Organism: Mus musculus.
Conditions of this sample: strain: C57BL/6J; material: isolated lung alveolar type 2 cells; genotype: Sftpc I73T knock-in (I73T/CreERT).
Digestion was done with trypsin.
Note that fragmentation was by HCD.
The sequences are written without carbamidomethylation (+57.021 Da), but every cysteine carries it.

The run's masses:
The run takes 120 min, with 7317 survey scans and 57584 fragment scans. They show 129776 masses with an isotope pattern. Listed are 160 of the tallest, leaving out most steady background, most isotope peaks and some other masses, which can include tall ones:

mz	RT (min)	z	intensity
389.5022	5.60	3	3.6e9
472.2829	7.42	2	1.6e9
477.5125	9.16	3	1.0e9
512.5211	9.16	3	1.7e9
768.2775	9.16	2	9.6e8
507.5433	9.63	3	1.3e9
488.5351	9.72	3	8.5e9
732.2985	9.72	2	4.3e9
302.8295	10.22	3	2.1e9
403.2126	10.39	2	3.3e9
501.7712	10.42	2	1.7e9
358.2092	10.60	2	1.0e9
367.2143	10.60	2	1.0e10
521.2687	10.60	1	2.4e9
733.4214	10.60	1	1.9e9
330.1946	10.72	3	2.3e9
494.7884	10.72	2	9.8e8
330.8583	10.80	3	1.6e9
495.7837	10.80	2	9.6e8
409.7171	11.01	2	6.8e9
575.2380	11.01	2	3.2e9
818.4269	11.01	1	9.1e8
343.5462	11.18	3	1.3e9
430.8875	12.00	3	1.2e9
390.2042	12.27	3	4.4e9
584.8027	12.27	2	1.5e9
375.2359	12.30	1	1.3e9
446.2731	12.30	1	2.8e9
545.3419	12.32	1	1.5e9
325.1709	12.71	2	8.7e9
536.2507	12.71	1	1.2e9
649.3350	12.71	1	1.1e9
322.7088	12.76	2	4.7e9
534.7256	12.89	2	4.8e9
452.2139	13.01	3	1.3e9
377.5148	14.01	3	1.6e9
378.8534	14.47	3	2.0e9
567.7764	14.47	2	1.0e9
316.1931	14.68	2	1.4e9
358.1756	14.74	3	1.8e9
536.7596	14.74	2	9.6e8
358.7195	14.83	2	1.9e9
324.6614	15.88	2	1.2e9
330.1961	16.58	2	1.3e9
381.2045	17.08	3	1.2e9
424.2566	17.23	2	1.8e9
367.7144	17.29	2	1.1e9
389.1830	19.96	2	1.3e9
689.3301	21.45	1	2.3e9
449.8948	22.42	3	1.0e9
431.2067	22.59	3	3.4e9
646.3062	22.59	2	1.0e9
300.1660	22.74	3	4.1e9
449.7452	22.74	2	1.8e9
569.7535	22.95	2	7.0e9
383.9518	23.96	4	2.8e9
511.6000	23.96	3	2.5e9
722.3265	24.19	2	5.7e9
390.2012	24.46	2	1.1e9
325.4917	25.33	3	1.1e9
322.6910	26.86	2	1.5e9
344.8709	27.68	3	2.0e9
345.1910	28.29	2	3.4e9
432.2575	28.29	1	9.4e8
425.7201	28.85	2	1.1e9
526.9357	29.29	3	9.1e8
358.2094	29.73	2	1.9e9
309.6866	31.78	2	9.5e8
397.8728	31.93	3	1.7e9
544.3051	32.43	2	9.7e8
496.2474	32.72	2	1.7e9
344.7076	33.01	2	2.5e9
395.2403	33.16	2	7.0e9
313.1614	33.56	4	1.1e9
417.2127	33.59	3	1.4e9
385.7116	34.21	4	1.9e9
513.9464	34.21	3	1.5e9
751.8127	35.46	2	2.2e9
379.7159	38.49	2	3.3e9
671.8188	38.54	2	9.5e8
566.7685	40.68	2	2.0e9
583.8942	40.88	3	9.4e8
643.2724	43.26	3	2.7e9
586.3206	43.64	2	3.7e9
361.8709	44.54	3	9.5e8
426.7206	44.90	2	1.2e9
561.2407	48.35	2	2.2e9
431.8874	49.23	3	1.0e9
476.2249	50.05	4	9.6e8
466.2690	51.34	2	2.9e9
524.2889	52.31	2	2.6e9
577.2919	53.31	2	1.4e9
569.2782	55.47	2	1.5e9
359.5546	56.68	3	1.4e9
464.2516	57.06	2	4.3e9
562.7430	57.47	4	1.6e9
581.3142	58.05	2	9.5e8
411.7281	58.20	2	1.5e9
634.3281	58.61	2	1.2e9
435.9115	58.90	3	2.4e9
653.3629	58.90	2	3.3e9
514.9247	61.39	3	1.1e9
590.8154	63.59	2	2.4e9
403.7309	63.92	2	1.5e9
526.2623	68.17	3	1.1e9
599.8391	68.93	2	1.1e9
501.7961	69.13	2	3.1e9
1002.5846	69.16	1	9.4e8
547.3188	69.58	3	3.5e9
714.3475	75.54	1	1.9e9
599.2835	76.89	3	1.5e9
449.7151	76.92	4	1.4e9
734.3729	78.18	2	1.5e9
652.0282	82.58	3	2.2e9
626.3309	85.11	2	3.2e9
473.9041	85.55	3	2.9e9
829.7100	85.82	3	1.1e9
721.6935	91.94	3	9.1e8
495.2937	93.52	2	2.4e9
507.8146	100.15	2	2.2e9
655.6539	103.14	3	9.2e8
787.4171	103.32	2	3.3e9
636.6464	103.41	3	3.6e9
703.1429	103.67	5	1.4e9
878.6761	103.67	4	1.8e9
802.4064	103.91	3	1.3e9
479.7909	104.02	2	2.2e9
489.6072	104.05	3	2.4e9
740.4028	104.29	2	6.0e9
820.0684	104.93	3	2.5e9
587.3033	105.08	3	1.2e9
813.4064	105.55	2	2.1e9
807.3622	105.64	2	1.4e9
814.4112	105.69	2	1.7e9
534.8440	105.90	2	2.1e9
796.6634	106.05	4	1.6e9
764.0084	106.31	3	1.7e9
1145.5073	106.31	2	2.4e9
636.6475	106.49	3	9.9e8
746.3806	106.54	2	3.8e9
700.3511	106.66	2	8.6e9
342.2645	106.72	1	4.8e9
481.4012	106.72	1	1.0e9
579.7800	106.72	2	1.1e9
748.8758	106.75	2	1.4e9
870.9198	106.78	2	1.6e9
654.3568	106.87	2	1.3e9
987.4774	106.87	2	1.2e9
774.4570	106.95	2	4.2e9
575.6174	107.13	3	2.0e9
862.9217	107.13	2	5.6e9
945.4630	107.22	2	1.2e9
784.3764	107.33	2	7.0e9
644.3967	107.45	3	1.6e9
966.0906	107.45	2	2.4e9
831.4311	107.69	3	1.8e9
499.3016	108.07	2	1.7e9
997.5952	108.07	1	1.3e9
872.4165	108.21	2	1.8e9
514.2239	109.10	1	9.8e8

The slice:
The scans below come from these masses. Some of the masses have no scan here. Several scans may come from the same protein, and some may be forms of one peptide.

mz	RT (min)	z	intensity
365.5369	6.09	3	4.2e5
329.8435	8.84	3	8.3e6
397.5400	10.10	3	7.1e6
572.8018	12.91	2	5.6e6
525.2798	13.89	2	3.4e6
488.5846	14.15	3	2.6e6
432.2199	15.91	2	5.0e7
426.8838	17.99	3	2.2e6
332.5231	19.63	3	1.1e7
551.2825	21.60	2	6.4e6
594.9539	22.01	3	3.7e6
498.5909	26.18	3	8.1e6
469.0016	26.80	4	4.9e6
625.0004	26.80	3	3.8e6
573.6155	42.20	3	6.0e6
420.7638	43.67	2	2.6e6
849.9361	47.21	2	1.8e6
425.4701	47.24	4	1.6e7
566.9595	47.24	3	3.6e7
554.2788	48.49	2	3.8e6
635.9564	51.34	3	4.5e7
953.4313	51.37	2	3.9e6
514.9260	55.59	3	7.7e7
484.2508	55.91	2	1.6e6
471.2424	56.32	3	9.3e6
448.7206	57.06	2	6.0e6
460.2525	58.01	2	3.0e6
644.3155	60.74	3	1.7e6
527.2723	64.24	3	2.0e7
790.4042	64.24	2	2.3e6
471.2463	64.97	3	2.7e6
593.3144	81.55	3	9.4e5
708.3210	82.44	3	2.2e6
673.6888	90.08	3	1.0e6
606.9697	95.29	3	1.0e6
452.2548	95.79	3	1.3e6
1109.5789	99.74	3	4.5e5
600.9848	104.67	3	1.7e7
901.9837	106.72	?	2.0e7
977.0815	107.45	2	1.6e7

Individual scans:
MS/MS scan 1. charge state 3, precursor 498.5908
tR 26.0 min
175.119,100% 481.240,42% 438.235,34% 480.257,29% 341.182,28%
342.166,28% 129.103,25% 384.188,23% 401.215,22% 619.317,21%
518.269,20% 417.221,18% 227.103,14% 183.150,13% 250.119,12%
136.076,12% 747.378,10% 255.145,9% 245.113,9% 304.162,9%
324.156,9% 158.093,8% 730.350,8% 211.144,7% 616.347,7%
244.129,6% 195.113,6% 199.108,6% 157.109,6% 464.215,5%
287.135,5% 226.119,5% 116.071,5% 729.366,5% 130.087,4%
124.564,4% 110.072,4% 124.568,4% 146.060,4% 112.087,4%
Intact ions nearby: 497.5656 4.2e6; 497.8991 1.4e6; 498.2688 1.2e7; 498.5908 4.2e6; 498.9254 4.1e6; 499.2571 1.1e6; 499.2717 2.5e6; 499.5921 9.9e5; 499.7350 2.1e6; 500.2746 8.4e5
Top candidate: NYKPIMQTTGNAR - 0.99
Matched peaks: immonium R-NH3 at 112.087 | immonium Y at 136.076 | y1-H2O at 157.109 | y1-NH3 at 158.093 | y1 at 175.119 | a2 at 250.119 | y4 at 417.221 | y5 at 518.269 | b5 at 616.347 | y6 at 619.317 | parent++ at 747.378

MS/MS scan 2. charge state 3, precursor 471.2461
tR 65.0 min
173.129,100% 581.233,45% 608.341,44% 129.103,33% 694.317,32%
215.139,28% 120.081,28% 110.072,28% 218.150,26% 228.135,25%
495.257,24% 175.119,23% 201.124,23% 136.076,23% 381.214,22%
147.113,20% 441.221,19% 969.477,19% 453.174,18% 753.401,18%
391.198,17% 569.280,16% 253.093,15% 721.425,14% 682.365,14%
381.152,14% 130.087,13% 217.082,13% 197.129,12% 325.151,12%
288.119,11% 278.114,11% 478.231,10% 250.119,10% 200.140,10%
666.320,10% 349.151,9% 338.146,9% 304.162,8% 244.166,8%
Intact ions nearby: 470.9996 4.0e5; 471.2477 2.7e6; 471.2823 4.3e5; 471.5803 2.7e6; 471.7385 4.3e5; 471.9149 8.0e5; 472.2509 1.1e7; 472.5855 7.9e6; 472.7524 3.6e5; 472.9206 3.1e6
Top candidate: SLELSEALQHER - 0.99
Matched peaks: immonium H at 110.072 | a2 at 173.129 | y1 at 175.119 | b2 at 201.124 | internal-SEA at 288.119 | y2 at 304.162 | y3 at 441.221 | y4 at 569.280 | y5 at 682.365 | y6 at 753.401 | y8 at 969.477

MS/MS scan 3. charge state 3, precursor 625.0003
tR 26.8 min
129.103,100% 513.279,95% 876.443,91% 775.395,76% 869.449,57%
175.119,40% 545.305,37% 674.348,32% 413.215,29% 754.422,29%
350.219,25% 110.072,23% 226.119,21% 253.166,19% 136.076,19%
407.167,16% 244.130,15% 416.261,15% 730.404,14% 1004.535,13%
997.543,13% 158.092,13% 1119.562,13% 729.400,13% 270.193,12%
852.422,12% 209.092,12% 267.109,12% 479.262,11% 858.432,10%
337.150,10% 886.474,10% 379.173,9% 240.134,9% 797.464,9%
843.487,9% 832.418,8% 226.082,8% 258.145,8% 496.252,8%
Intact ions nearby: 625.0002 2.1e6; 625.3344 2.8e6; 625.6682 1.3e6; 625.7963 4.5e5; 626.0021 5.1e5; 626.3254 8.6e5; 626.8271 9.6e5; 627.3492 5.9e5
Top candidate: LRQDLQDKTTEEQLR - 0.99
Matched peaks: y1-NH3 at 158.092 | y1 at 175.119 | internal-DK at 244.130 | b2-NH3 at 253.166 | b2 at 270.193 | y3 at 416.261 | b4-NH3 at 496.252 | b4 at 513.279 | y4 at 545.305 | y5 at 674.348 | b6 at 754.422 | y6 at 775.395 | b7-NH3 at 852.422 | y7-H2O at 858.432 | b7 at 869.449 | y7 at 876.443 | b8 at 997.543 | y8 at 1004.535 | y9 at 1119.562

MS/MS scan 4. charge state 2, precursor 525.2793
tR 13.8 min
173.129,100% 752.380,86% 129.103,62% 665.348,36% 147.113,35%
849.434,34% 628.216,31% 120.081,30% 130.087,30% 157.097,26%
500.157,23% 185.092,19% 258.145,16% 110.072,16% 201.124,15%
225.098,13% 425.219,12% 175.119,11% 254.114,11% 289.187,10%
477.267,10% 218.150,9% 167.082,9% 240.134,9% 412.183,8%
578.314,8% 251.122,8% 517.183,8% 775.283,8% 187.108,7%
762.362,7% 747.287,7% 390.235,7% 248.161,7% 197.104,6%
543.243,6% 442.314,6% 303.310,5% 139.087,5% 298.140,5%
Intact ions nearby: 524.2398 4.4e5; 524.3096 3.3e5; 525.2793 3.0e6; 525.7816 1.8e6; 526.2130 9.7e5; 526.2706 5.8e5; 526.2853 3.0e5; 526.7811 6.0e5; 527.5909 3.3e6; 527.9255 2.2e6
Top candidate: SLPSSTSTAAK - 0.99
Matched peaks: y1-H2O at 129.103 | y1-NH3 at 130.087 | y1 at 147.113 | internal-PS-CO at 157.097 | internal-PS-H2O at 167.082 | a2 at 173.129 | internal-PS at 185.092 | b2 at 201.124 | y2 at 218.150 | y3 at 289.187 | y4 at 390.235 | y9++ at 425.219 | y5 at 477.267 | y6 at 578.314 | y7 at 665.348 | y8 at 752.380 | y9 at 849.434

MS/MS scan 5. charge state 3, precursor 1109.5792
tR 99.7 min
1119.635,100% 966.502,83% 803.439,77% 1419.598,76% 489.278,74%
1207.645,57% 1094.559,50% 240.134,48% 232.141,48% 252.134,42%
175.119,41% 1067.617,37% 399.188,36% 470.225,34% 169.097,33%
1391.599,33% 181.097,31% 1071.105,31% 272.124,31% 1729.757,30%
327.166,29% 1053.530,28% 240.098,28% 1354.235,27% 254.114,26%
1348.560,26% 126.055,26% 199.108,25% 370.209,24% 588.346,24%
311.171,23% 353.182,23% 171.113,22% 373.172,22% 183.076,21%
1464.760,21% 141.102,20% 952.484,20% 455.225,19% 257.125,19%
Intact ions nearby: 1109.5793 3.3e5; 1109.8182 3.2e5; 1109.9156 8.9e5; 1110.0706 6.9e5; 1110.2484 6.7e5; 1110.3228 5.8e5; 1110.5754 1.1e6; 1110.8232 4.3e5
Top candidate: ITPTQQQQQIQLDAQAAQQLQYGGTVGTVGR - 0.90
Matched peaks: y1 at 175.119 | y2 at 232.141 | internal-PTQ at 327.166 | internal-QQI at 370.209 | internal-PTQQ at 455.225 | y5 at 489.278 | y6 at 588.346 | y9 at 803.439 | y10 at 966.502 | b9 at 1053.530 | y11 at 1094.559 | y12 at 1207.645

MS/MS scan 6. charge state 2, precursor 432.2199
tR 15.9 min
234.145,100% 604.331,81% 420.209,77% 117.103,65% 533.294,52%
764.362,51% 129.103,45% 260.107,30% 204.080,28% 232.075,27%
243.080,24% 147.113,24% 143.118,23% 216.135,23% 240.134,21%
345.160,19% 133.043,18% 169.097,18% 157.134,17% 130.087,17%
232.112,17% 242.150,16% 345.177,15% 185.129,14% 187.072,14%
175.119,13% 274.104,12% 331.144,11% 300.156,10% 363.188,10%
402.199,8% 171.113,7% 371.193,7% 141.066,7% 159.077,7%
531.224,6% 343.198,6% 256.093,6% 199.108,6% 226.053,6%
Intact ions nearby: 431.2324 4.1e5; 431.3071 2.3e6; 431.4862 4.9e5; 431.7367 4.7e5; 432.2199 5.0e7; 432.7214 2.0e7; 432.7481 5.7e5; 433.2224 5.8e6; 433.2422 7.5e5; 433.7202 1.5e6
Top candidate: VCALGESK - 0.99
Matched peaks: y1-H2O at 129.103 | y1-NH3 at 130.087 | immonium C(cam) at 133.043 | internal-LG-CO at 143.118 | y1 at 147.113 | internal-AL-CO at 157.134 | internal-GE-CO at 159.077 | internal-LG at 171.113 | internal-AL at 185.129 | internal-GE at 187.072 | internal-CA-CO at 204.080 | y2-H2O at 216.135 | internal-CA at 232.075 | a2 at 232.112 | y2 at 234.145 | internal-ALG at 242.150 | internal-GES-H2O at 256.093 | b2 at 260.107 | internal-GES at 274.104 | internal-LGE at 300.156 | b3 at 331.144 | internal-CAL at 345.160 | y3-H2O at 345.177 | y3 at 363.188 | internal-ALGE at 371.193 | y4-H2O at 402.199 | y4 at 420.209 | y5 at 533.294 | y6 at 604.331 | y7 at 764.362

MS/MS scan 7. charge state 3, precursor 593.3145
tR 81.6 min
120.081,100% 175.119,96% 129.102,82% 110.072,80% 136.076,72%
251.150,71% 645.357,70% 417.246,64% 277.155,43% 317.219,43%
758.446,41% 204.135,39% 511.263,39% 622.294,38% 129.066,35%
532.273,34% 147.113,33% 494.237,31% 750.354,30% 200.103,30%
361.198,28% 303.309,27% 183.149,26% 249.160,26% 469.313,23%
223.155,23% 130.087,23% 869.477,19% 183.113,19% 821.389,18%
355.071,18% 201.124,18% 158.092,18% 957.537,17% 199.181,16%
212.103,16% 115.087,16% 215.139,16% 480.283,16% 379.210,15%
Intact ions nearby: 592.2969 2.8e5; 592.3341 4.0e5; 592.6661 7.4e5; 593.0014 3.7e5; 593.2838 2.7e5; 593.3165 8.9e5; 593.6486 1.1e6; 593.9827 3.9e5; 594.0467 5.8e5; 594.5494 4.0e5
Top candidate: HLQDQQAAQILDLER - 0.99
Matched peaks: immonium H at 110.072 | y1-NH3 at 158.092 | y1 at 175.119 | internal-QA at 200.103 | a2 at 223.155 | b2 at 251.150 | b3-H2O at 361.198 | b3 at 379.210 | y3 at 417.246 | b4 at 494.237 | y4 at 532.273 | b5 at 622.294 | y5 at 645.357 | b6 at 750.354 | y6 at 758.446 | b7 at 821.389 | y7-NH3 at 869.477 | y8 at 957.537

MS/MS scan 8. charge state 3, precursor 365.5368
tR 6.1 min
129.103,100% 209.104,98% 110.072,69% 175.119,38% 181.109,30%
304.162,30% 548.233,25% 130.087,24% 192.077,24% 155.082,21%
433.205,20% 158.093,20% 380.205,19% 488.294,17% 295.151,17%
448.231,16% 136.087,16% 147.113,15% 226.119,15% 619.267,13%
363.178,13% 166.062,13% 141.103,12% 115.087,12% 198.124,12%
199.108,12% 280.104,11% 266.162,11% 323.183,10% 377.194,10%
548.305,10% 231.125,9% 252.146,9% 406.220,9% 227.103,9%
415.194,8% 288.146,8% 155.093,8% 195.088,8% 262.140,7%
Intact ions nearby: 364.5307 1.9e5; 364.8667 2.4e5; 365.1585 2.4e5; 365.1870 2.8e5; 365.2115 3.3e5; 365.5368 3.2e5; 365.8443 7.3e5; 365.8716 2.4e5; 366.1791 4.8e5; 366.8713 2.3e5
Top candidate: HAPAAVASKDK - 0.99
Matched peaks: immonium H at 110.072 | y1-H2O at 129.103 | y1-NH3 at 130.087 | y1 at 147.113 | a2 at 181.109 | b2 at 209.104 | y2 at 262.140 | b3-H2O at 288.146 | b4 at 377.194 | b5 at 448.231 | y5 at 548.305
Likely interfering peptide: KHGGPADEER, 3+, precursor 365.84. Ions: y1 at 175.119 | b2 at 266.162 | y2 at 304.162 | b3 at 323.183 | b4 at 380.205 | y3 at 433.205 | y4 at 548.233 | y5 at 619.267

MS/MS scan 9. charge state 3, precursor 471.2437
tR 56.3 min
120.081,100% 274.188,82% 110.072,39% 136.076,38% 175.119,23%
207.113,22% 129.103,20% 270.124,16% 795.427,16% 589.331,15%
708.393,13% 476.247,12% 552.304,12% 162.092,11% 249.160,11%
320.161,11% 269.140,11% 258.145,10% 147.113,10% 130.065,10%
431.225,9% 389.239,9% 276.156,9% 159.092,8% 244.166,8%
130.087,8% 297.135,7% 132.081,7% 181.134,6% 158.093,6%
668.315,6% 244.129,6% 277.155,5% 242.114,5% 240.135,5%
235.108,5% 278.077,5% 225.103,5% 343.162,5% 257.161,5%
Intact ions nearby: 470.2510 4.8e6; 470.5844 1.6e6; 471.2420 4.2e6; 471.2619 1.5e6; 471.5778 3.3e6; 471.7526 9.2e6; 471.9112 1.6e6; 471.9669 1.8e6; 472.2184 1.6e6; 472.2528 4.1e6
Top candidate: QWLNSGHISDVR - 0.90
Matched peaks: immonium H at 110.072 | y1-NH3 at 158.093 | immonium W at 159.092 | y1 at 175.119 | y2-NH3 at 257.161 | y2 at 274.188 | b2-H2O at 297.135 | y4 at 476.247 | y5 at 589.331 | b6-H2O at 668.315

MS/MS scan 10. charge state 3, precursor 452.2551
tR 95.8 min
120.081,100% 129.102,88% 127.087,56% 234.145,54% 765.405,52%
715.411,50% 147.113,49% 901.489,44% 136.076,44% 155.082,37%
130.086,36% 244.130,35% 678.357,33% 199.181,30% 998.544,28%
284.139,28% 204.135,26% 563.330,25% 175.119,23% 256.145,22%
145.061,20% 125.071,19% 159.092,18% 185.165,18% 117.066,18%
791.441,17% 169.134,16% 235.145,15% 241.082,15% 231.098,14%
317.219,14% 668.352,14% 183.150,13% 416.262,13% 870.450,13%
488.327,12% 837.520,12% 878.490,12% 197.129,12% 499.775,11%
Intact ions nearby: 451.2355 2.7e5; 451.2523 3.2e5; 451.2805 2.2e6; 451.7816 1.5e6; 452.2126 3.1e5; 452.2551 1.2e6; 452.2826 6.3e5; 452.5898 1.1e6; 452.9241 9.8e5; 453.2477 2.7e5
Top candidate: SGVLPWLRPDSK - 0.99
Matched peaks: a2 at 117.066 | y1-H2O at 129.102 | y1-NH3 at 130.086 | b2 at 145.061 | y1 at 147.113 | immonium W at 159.092 | y2 at 234.145 | b3 at 244.130 | y8++ at 499.775 | y6 at 715.411 | internal-PWLRPD at 765.405 | y7 at 901.489 | y8 at 998.544

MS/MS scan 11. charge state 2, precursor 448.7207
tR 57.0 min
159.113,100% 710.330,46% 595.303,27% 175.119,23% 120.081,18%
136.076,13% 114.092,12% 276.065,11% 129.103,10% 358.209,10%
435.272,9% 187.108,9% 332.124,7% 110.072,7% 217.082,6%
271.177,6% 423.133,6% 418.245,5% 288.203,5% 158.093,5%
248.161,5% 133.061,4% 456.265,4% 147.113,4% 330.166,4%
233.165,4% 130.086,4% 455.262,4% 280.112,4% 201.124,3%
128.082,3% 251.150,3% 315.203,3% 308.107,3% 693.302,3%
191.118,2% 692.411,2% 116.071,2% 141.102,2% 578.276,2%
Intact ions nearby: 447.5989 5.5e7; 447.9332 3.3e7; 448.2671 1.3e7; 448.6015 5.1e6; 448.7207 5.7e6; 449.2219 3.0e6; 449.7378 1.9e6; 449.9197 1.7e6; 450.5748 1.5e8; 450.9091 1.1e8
Top candidate: SVDCFLR - 0.99
Matched peaks: immonium F at 120.081 | y1-NH3 at 158.093 | a2 at 159.113 | y1 at 175.119 | b2 at 187.108 | y2-NH3 at 271.177 | internal-DC at 276.065 | internal-CF-CO at 280.112 | y2 at 288.203 | internal-CF at 308.107 | y3-NH3 at 418.245 | internal-DCF at 423.133 | y3 at 435.272 | y4-NH3 at 578.276 | y4 at 595.303 | y5-NH3 at 693.302 | y5 at 710.330

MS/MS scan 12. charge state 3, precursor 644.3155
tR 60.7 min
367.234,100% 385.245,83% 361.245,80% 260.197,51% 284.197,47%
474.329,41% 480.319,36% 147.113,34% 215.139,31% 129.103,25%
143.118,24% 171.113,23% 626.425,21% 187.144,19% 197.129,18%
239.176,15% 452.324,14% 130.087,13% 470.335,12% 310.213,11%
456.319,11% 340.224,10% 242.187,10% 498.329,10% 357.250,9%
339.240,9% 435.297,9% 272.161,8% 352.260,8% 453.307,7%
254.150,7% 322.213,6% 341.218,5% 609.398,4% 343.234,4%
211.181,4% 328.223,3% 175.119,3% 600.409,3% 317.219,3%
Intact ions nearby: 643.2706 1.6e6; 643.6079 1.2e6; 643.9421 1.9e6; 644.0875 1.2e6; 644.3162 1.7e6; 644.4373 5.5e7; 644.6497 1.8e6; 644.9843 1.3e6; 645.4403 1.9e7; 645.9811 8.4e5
Top candidate: ELEECRAELEQLQQR - 0.55; else DGMLDDEEFALANHLIK - 0.10; else something unlisted - 0.35
Matched peaks, assuming the first: y1 at 175.119 | a2 at 215.139

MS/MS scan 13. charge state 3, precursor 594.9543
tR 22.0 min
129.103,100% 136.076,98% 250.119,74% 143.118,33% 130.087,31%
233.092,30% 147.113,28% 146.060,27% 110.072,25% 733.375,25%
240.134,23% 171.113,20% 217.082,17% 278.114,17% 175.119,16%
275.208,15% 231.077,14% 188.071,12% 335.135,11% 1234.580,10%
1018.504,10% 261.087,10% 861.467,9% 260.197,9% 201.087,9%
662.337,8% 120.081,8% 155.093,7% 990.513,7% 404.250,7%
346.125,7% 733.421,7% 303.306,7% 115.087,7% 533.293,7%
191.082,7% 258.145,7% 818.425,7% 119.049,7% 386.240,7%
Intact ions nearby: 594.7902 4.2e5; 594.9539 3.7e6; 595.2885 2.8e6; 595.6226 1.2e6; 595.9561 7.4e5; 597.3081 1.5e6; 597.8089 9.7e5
Top candidate: NYGLTDEEKAEEEKK - 0.99
Matched peaks: y1-H2O at 129.103 | y1-NH3 at 130.087 | immonium Y at 136.076 | internal-GL-CO at 143.118 | y1 at 147.113 | internal-GL at 171.113 | internal-AE at 201.087 | internal-TD at 217.082 | a2 at 250.119 | y4-H2O++ at 258.145 | b2-NH3 at 261.087 | y2 at 275.208 | b2 at 278.114 | b3 at 335.135 | internal-TDE at 346.125 | y3-H2O at 386.240 | y3 at 404.250 | y4 at 533.293 | y5 at 662.337 | y6 at 733.375 | y7 at 861.467 | y8 at 990.513 | y10 at 1234.580

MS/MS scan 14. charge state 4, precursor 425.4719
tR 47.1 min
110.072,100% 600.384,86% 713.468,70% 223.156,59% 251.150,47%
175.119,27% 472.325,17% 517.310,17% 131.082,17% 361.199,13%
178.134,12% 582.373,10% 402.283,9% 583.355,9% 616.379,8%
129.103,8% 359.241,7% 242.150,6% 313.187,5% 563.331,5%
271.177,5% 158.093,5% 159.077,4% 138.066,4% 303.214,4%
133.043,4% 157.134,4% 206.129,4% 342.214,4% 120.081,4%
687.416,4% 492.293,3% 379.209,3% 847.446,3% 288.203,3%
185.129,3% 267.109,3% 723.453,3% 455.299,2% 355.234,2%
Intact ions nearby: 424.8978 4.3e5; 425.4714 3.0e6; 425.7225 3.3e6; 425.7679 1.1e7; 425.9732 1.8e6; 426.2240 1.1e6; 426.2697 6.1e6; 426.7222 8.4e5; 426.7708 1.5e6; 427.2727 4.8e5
Top candidate: SALEHSVQCAVDVKR - 0.99
Matched peaks: immonium H at 110.072 | a2 at 131.082 | immonium C(cam) at 133.043 | y1-NH3 at 158.093 | b2 at 159.077 | y1 at 175.119 | y5+++ at 206.129 | y2 at 303.214 | y3 at 402.283 | y4 at 517.310 | y5 at 616.379 | y6 at 687.416 | y7 at 847.446

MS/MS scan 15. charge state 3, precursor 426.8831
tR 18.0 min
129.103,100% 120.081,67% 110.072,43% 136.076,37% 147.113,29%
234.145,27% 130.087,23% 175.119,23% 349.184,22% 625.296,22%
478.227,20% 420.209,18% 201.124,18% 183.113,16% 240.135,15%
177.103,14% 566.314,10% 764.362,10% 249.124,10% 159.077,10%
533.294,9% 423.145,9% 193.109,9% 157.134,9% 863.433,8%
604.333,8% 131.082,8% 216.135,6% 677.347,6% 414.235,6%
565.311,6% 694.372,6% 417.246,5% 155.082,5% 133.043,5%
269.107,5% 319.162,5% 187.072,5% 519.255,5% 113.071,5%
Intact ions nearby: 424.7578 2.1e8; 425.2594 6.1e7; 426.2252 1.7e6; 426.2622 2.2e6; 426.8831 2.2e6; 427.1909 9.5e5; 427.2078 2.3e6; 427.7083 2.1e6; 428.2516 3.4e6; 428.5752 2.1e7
Compared with scan 6, the neutral mass is about 415.20 Da heavier. The peaks in common include scan 6's y1, y2, y4, y5, y6 and y7.
Top candidate: TGEKVCALGESK - 0.99
Matched peaks: y1-H2O at 129.103 | y1-NH3 at 130.087 | a2 at 131.082 | immonium C(cam) at 133.043 | y1 at 147.113 | b2 at 159.077 | y2-H2O at 216.135 | y2 at 234.145 | internal-GEKV at 414.235 | y4 at 420.209 | y5 at 533.294 | y6 at 604.333 | y7 at 764.362 | y8 at 863.433

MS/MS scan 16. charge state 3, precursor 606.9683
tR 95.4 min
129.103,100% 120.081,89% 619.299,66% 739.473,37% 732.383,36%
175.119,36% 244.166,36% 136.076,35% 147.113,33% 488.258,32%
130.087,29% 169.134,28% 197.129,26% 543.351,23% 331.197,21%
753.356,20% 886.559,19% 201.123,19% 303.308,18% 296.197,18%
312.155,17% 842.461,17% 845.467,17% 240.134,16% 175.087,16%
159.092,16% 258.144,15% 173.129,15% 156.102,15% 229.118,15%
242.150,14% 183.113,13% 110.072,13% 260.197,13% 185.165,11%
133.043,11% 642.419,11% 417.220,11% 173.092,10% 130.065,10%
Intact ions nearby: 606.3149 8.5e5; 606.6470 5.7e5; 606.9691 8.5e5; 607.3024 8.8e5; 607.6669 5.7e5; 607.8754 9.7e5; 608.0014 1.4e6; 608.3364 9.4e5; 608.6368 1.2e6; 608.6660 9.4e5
Top candidate: EKEDCALQLLMAQNR - 0.99
Matched peaks: immonium C(cam) at 133.043 | y1 at 175.119 | b2-H2O at 240.134 | b2 at 258.144 | y3 at 417.220 | y4 at 488.258 | y5 at 619.299 | y6 at 732.383 | y7 at 845.467

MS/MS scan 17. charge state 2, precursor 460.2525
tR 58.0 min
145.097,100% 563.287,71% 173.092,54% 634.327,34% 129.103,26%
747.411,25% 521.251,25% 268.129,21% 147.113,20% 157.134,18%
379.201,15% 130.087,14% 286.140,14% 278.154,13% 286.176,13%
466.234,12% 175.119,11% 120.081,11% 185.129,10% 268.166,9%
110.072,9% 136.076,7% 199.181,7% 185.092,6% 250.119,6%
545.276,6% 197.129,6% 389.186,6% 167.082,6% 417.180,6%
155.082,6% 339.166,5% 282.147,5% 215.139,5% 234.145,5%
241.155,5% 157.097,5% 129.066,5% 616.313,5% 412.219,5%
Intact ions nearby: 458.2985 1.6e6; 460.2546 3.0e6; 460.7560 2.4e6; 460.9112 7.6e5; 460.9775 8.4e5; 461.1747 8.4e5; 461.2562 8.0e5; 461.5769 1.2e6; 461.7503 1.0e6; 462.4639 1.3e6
Top candidate: ATLLSQMR - 0.90
Matched peaks: a2 at 145.097 | b2-H2O at 155.082 | b2 at 173.092 | y1 at 175.119 | internal-TL-H2O at 197.129 | internal-TL at 215.139 | b3-H2O at 268.166 | b3 at 286.176 | y4 at 521.251

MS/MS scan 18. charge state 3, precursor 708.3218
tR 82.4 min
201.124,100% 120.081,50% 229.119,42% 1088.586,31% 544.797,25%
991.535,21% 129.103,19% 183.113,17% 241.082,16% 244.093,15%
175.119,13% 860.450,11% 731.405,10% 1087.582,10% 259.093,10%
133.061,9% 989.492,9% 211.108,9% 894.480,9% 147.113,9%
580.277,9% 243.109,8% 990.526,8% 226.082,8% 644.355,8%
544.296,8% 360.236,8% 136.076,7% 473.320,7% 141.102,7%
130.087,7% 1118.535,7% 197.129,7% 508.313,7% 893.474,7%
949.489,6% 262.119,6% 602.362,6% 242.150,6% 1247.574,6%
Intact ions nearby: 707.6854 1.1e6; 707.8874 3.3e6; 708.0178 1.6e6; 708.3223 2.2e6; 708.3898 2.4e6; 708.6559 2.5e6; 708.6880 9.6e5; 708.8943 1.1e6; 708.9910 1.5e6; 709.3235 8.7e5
Top candidate: DLFNQEEEEEEEEIRGK - 0.99
Matched peaks: immonium F at 120.081 | y1-H2O at 129.103 | y1-NH3 at 130.087 | y1 at 147.113 | a2 at 201.124 | b2-H2O at 211.108 | b2 at 229.119 | internal-EE-H2O at 241.082 | internal-NQ at 243.109 | internal-EE at 259.093 | internal-FN at 262.119 | y3 at 360.236 | y4 at 473.320 | y5 at 602.362 | y6 at 731.405 | y7 at 860.450 | y8 at 989.492 | y9 at 1118.535 | y10 at 1247.574
Likely interfering peptide: EVVPPSIIMSSQK, 2+, precursor 707.89. Ions: y5 at 580.277 | y8 at 893.474 | y9 at 990.526 | y10 at 1087.582

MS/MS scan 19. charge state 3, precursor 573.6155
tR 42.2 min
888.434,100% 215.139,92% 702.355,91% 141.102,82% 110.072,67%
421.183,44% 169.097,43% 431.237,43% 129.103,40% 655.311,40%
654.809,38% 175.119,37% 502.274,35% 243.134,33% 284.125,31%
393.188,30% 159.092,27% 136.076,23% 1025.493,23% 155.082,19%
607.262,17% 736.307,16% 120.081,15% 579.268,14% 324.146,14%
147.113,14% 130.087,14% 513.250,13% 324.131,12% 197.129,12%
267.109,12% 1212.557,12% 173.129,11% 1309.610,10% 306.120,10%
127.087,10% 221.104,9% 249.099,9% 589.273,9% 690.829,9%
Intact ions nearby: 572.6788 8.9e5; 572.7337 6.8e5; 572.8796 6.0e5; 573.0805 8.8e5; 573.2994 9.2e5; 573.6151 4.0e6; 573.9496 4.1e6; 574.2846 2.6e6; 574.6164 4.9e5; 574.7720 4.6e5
Top candidate: LEPAPGEHWEAAGAQR - 0.99
Matched peaks: immonium H at 110.072 | internal-PG-CO at 127.087 | internal-PA-CO at 141.102 | internal-PG at 155.082 | immonium W at 159.092 | internal-PA at 169.097 | y1 at 175.119 | a2 at 215.139 | b2 at 243.134 | internal-EH-H2O at 249.099 | internal-EH at 267.109 | internal-PGE at 284.125 | internal-GEH-H2O at 306.120 | internal-GEH at 324.131 | internal-HW at 324.146 | internal-PGEH at 421.183 | y4 at 431.237 | y5 at 502.274 | y9++ at 513.250 | internal-PAPGEH at 589.273 | internal-PGEHW at 607.262 | y12++ at 654.809 | y12++ isotope at 655.311 | y7 at 702.355 | internal-PGEHWE at 736.307 | y8 at 888.434 | y9 at 1025.493

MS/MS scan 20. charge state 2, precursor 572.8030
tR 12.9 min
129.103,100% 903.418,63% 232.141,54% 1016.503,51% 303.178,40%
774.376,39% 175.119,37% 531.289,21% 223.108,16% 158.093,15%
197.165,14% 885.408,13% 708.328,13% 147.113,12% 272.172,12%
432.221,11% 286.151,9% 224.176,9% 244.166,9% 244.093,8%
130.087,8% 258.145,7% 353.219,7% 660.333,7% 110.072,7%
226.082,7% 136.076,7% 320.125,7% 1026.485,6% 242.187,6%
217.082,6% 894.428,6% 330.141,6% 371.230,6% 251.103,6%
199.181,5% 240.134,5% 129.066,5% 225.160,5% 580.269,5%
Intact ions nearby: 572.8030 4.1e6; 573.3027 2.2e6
Top candidate: KLENEVEQR - 0.99
Matched peaks: y1-NH3 at 158.093 | y1 at 175.119 | b2-H2O at 224.176 | b2-NH3 at 225.160 | internal-EN-H2O at 226.082 | b2 at 242.187 | internal-EN at 244.093 | y2-NH3 at 286.151 | y2 at 303.178 | b3-H2O at 353.219 | b3 at 371.230 | y3 at 432.221 | y4 at 531.289 | y5 at 660.333 | y6 at 774.376 | y7-H2O at 885.408 | y7 at 903.418 | y8 at 1016.503

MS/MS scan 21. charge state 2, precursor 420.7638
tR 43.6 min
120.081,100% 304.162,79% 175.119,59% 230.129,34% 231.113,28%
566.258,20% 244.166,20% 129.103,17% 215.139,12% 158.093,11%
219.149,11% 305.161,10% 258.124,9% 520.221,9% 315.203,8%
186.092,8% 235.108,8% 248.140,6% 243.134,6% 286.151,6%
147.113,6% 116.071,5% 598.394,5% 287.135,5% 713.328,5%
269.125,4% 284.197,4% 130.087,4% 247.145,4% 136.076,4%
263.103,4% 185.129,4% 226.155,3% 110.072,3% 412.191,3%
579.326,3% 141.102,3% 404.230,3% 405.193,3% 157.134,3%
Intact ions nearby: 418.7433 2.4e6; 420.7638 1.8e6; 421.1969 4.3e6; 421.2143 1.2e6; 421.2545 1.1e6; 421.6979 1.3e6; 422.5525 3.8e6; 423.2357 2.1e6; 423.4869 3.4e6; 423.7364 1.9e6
Top candidate: LEAIVAPK - 0.90
Matched peaks: y1-H2O at 129.103 | y1-NH3 at 130.087 | y1 at 147.113 | a2 at 215.139 | y2-H2O at 226.155 | b2 at 243.134 | y2 at 244.166 | y3 at 315.203 | y6 at 598.394

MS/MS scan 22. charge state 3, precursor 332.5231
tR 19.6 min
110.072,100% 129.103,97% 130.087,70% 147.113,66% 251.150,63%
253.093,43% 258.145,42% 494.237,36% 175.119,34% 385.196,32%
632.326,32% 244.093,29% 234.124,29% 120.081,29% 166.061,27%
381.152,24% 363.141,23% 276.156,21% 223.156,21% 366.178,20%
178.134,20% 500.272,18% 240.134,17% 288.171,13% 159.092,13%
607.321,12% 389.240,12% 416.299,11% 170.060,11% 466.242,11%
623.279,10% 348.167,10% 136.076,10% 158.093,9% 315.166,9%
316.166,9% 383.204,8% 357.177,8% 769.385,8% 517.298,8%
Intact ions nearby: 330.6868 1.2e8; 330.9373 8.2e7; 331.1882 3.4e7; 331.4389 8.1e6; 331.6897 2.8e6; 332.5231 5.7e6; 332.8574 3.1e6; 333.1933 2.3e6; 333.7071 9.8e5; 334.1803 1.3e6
Top candidate: LLHDQIEK - 0.99
Matched peaks: immonium H at 110.072 | y1-H2O at 129.103 | y1-NH3 at 130.087 | y1 at 147.113 | internal-LH-CO at 223.156 | b4++ at 240.134 | internal-DQ at 244.093 | internal-LH at 251.150 | internal-HD at 253.093 | y2-H2O at 258.145 | y2 at 276.156 | internal-DQI at 357.177 | internal-LHD at 366.178 | internal-HDQ at 381.152 | y6++ at 385.196 | y3 at 389.240 | internal-LHDQ at 494.237 | y4-NH3 at 500.272 | y4 at 517.298 | b5 at 607.321 | y5 at 632.326 | y6 at 769.385

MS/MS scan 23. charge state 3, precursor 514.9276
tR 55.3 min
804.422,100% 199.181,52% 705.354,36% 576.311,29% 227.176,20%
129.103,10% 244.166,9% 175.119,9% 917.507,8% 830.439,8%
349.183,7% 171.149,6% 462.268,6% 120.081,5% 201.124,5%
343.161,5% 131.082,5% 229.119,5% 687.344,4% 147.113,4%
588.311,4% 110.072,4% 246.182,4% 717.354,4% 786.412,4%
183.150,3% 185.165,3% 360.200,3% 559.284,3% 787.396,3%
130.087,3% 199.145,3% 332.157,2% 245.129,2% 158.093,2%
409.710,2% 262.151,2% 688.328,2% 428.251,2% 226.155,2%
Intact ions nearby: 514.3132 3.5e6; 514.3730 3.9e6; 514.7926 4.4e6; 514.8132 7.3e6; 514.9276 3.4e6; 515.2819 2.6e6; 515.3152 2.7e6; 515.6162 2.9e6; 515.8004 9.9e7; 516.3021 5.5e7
Top candidate: SALEHSVQCAVDVK - 0.60; else something unlisted - 0.40
Matched peaks: immonium H at 110.072 | y1-H2O at 129.103 | y1-NH3 at 130.087 | a2 at 131.082 | y1 at 147.113 | a3 at 244.166 | y2 at 246.182
Likely interfering peptide: LIVENLSSR, 2+, precursor 515.80. Ions: y1 at 175.119 | b2 at 227.176 | y2 at 262.151 | y3 at 349.183 | y4 at 462.268 | y5 at 576.311 | y6 at 705.354 | y7 at 804.422 | y8 at 917.507

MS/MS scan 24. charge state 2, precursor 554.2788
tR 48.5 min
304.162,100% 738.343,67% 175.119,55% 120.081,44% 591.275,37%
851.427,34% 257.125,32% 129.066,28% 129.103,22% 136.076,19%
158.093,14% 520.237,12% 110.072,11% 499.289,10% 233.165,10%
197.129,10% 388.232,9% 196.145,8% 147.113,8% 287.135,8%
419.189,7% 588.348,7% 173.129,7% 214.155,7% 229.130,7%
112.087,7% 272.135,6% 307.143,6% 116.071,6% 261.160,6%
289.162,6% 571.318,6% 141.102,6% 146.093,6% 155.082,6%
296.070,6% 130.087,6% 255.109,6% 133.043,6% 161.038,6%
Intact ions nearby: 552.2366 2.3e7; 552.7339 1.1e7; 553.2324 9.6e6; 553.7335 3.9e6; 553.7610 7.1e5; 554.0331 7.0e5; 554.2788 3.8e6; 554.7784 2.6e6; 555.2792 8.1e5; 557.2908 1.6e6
Top candidate: GAQLFATDER - 0.99
Matched peaks: immonium R-NH3 at 112.087 | immonium F at 120.081 | b2 at 129.066 | y1-NH3 at 158.093 | y1 at 175.119 | a3 at 229.130 | internal-LF-CO at 233.165 | b3 at 257.125 | internal-LF at 261.160 | y2-NH3 at 287.135 | y2 at 304.162 | y3 at 419.189 | y4 at 520.237 | y5 at 591.275 | y6 at 738.343 | y7 at 851.427

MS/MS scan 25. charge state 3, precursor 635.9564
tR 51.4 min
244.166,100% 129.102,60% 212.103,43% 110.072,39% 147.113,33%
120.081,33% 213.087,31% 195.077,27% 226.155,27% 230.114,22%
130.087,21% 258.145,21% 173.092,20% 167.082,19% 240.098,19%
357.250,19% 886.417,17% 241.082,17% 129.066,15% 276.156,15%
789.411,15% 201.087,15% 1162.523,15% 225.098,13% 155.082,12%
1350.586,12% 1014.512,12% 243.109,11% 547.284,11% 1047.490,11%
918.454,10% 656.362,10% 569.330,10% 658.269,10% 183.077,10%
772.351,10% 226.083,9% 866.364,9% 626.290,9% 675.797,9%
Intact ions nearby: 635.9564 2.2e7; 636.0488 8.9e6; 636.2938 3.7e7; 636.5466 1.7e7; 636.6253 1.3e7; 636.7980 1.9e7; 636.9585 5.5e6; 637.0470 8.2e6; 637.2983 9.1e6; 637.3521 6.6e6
Top candidate: EAINQGMDEELERDEK - 0.99
Matched peaks: y1-H2O at 129.102 | y1-NH3 at 130.087 | y1 at 147.113 | a2 at 173.092 | b2-H2O at 183.077 | b2 at 201.087 | y2-H2O at 258.145 | y2 at 276.156 | y4 at 547.284 | y11++ at 675.797 | y6 at 789.411 | y7 at 918.454 | y8 at 1047.490 | y9 at 1162.523 | y11 at 1350.586

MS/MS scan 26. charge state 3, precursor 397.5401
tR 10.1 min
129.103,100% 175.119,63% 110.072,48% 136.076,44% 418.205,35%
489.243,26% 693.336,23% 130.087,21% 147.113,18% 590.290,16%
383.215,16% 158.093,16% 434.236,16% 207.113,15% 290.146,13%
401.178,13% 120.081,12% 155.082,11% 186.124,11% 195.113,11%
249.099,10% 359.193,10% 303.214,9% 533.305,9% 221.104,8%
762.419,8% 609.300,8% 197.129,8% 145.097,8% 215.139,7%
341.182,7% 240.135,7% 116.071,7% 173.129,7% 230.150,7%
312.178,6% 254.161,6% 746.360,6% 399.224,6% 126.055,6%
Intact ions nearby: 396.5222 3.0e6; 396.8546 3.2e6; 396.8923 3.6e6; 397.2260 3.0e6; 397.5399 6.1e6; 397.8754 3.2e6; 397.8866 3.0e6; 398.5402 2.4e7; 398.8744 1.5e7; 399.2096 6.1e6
Top candidate: TKELETAQDR - 0.99
Matched peaks: y1-NH3 at 158.093 | y1 at 175.119 | b2 at 230.150 | y2 at 290.146 | b3-H2O at 341.182 | b3 at 359.193 | y3-NH3 at 401.178 | y3 at 418.205 | y4 at 489.243 | y5 at 590.290

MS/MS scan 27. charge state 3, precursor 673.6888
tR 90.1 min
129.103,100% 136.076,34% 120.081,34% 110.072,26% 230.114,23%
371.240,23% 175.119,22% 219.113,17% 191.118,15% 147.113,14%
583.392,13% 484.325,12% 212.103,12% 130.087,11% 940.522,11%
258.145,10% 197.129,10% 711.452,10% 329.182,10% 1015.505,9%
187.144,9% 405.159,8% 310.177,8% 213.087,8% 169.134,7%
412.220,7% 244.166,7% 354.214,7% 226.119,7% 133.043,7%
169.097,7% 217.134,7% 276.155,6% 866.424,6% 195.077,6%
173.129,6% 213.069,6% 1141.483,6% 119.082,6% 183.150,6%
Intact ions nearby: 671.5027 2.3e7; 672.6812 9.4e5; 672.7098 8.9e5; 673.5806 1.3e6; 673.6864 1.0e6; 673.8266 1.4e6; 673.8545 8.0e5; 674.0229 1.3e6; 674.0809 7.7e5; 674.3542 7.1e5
Top candidate: TQVTVQYMQDNGAVIPVR - 0.90
Matched peaks: immonium Y at 136.076 | y1 at 175.119 | b2-H2O at 212.103 | b2-NH3 at 213.087 | b2 at 230.114 | b3 at 329.182 | y3-NH3 at 354.214 | y3 at 371.240 | b4-H2O at 412.220 | y4 at 484.325 | y5 at 583.392 | y7 at 711.452 | y9 at 940.522

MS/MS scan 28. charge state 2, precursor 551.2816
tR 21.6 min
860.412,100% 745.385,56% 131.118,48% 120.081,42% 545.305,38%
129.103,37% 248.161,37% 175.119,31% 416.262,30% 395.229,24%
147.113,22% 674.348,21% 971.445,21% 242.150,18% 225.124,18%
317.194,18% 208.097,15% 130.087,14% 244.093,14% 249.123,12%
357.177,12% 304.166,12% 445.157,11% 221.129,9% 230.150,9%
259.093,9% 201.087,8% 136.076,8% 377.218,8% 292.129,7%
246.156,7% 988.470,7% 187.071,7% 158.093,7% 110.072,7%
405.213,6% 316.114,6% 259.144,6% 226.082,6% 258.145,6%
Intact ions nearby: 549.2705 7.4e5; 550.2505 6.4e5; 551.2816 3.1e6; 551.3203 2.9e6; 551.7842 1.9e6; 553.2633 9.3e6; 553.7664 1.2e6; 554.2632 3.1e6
Top candidate: LQDAEEVAAR - 0.99
Matched peaks: y1-NH3 at 158.093 | y1 at 175.119 | internal-DA at 187.071 | internal-AE at 201.087 | b2-NH3 at 225.124 | b2 at 242.150 | internal-QD at 244.093 | y2 at 246.156 | internal-EE at 259.093 | internal-DAE at 316.114 | y3 at 317.194 | b3 at 357.177 | y4 at 416.262 | internal-DAEE at 445.157 | y5 at 545.305 | y6 at 674.348 | y7 at 745.385 | y8 at 860.412 | y9-NH3 at 971.445 | y9 at 988.470

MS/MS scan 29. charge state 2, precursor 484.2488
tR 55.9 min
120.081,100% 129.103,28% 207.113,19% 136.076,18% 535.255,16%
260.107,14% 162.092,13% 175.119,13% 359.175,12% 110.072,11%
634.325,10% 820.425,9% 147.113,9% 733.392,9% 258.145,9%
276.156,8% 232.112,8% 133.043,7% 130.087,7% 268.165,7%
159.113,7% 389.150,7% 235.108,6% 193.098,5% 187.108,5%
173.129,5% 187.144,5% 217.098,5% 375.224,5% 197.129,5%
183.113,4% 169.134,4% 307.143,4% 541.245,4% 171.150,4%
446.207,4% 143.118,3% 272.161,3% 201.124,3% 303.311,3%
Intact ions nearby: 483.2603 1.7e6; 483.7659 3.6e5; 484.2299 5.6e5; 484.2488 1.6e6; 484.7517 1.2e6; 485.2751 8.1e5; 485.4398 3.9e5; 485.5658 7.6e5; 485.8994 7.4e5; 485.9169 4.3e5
Top candidate: FSVVCVEK - 0.90
Matched peaks: immonium F at 120.081 | y1-H2O at 129.103 | y1-NH3 at 130.087 | immonium C(cam) at 133.043 | y1 at 147.113 | internal-SV-CO at 159.113 | internal-SV at 187.108 | a2 at 207.113 | b2-H2O at 217.098 | internal-VC-CO at 232.112 | b2 at 235.108 | y2-H2O at 258.145 | internal-VC at 260.107 | y2 at 276.156 | internal-VVC at 359.175 | y3 at 375.224 | internal-CVE at 389.150 | internal-SVVC at 446.207 | y4 at 535.255 | y5 at 634.325 | y6 at 733.392 | y7 at 820.425

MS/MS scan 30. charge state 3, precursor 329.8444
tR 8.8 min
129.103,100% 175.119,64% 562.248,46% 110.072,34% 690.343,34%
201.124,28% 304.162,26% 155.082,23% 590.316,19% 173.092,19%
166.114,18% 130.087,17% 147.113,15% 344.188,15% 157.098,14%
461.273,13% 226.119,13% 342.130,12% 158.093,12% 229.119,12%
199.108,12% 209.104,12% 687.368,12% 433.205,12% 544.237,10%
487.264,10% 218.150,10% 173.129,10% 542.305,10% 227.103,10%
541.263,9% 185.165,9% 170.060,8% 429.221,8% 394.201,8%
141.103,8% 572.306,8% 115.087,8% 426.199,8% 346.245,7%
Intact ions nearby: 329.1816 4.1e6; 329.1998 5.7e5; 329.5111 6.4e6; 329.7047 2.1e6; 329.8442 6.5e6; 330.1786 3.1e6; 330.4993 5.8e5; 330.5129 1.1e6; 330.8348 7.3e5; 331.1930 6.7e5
Top candidate: ISPKEEER - 0.99
Matched peaks: y1-NH3 at 158.093 | a2 at 173.129 | y1 at 175.119 | b2 at 201.124 | y2 at 304.162 | y6++ at 394.201 | y3 at 433.205 | y4-H2O at 544.237 | y4 at 562.248 | y5 at 690.343

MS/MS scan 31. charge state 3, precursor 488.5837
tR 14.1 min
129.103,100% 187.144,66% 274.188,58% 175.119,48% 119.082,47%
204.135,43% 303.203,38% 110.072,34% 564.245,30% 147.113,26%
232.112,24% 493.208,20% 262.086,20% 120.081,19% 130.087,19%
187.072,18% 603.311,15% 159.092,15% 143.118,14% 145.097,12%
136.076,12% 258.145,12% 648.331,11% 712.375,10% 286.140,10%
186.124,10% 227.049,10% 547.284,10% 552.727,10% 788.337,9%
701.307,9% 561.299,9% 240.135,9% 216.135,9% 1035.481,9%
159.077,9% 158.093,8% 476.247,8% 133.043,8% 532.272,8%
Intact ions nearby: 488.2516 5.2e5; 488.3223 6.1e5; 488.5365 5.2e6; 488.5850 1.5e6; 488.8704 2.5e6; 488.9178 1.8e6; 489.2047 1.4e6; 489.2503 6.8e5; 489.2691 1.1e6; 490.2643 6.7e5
Top candidate: TLSKEQETASDVR - 0.90
Matched peaks: y1-NH3 at 158.093 | y1 at 175.119 | a2 at 187.144 | y2 at 274.188 | y4 at 476.247 | y5 at 547.284 | y6 at 648.331
Likely interfering peptide: TCVADESHAGCEK, 3+, precursor 488.54. Ions: y1 at 147.113 | b2 at 262.086 | y4 at 493.208 | y5 at 564.245 | y6 at 701.307 | y7 at 788.337

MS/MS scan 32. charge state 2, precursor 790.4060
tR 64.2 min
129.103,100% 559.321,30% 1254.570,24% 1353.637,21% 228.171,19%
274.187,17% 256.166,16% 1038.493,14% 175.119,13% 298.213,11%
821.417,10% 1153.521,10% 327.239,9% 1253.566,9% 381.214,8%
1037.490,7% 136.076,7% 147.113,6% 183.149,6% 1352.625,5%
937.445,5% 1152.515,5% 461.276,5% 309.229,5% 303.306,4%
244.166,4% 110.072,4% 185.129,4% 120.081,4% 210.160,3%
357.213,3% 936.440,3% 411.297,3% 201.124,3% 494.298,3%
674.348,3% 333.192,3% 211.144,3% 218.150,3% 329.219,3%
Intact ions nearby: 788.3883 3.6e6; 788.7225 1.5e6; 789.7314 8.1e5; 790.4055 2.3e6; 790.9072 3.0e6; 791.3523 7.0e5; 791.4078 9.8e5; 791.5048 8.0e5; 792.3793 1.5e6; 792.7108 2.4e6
Top candidate: VKVTDTDFDGVEVR - 0.99
Matched peaks: immonium F at 120.081 | y1 at 175.119 | b2-H2O at 210.160 | b2-NH3 at 211.144 | b2 at 228.171 | y2 at 274.187 | b3-H2O at 309.229 | b3 at 327.239 | internal-KVT at 329.219 | y5 at 559.321 | y6 at 674.348 | y7 at 821.417 | y8 at 936.440 | y9 at 1037.490 | y10 at 1152.515 | y11 at 1253.566 | y12 at 1352.625

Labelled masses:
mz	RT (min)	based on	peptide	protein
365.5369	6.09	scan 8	HAPAAVASKDK	Tes
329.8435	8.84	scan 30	ISPKEEER	Ppp1r12a
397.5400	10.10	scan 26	TKELETAQDR	Tpr
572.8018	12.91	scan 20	KLENEVEQR	Tpr
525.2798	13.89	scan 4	SLPSSTSTAAK	Ppp1r12a
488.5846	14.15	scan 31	TLSKEQETASDVR	Pcnt
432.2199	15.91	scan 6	VCALGESK	Wdr1
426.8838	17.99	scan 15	TGEKVCALGESK	Wdr1
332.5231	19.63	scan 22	LLHDQIEK	Tpr
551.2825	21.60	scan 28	LQDAEEVAAR	Pcnt
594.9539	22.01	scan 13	NYGLTDEEKAEEEKK	Ak7
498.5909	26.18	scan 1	NYKPIMQTTGNAR	Nceh1
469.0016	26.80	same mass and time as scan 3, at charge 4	LRQDLQDKTTEEQLR	Tpr
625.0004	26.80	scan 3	LRQDLQDKTTEEQLR	Tpr
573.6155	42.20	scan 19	LEPAPGEHWEAAGAQR	Dynlt4
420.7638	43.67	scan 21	LEAIVAPK	Ak7
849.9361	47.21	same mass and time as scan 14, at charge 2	SALEHSVQCAVDVKR	Cat
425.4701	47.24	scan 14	SALEHSVQCAVDVKR	Cat
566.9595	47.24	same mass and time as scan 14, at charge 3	SALEHSVQCAVDVKR	Cat
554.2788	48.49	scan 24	GAQLFATDER	Osgep
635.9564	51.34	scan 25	EAINQGMDEELERDEK	Pdhb
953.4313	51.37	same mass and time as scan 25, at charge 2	EAINQGMDEELERDEK	Pdhb
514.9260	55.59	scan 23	SALEHSVQCAVDVK (uncertain)	Cat, if the peptide is right
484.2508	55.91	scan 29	FSVVCVEK	Dnmt3a
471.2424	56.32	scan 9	QWLNSGHISDVR	Ppp1r12a
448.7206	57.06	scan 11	SVDCFLR	Stxbp3
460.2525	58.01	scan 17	ATLLSQMR	Pcnt
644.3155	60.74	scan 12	ELEECRAELEQLQQR (uncertain)	Pcnt, if the peptide is right
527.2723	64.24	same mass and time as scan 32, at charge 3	VKVTDTDFDGVEVR	Nceh1
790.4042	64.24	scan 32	VKVTDTDFDGVEVR	Nceh1
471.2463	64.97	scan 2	SLELSEALQHER	Pcnt
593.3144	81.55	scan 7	HLQDQQAAQILDLER	Pcnt
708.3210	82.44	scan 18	DLFNQEEEEEEEEIRGK	Ak7
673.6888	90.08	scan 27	TQVTVQYMQDNGAVIPVR	Mat1a
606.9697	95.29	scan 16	EKEDCALQLLMAQNR	Pcnt
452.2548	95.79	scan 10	SGVLPWLRPDSK	Mat1a
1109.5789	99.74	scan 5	ITPTQQQQQIQLDAQAAQQLQYGGTVGTVGR	Tollip
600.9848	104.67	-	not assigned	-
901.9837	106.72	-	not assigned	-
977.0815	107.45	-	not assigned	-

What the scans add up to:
- Scans 1 and 32: 2 peptides of Neutral cholesterol ester hydrolase 1 (Nceh1, Q8BLF1). These scans cover residues 80-93 and 299-311 of its 408 residues.
- Scans 2, 7, 16, 17, 28 and 31: 6 peptides of Pericentrin (Pcnt, P48725). These scans cover residues 548-562, 607-621, 1207-1214, 1549-1558, 2225-2237 and 2395-2406 of its 2898 residues. Scan 12 may belong here too.
- Scans 3, 20, 22 and 26: 4 peptides of Nucleoprotein TPR (Tpr, F6ZDS4). These scans cover residues 170-179, 928-936, 1232-1239 and 1602-1616 of its 2431 residues.
- Scans 4, 9 and 30: 3 peptides of Protein phosphatase 1 regulatory subunit 12A (Ppp1r12a, Q9DBR7). These scans cover residues 183-194, 421-428 and 585-595 of its 1029 residues.
- Scans 6 and 15: 2 peptides of WD repeat-containing protein 1 (Wdr1, O88342). These scans cover residues 220-231 of its 606 residues.
- Scans 10 and 27: 2 peptides of S-adenosylmethionine synthase isoform type-1 (Mat1a, Q91X83). These scans cover residues 171-200 of its 396 residues.
- Scans 13, 18 and 21: 3 peptides of Adenylate kinase 7 (Ak7, Q9D2H2). These scans cover residues 300-307, 383-399 and 501-515 of its 614 residues.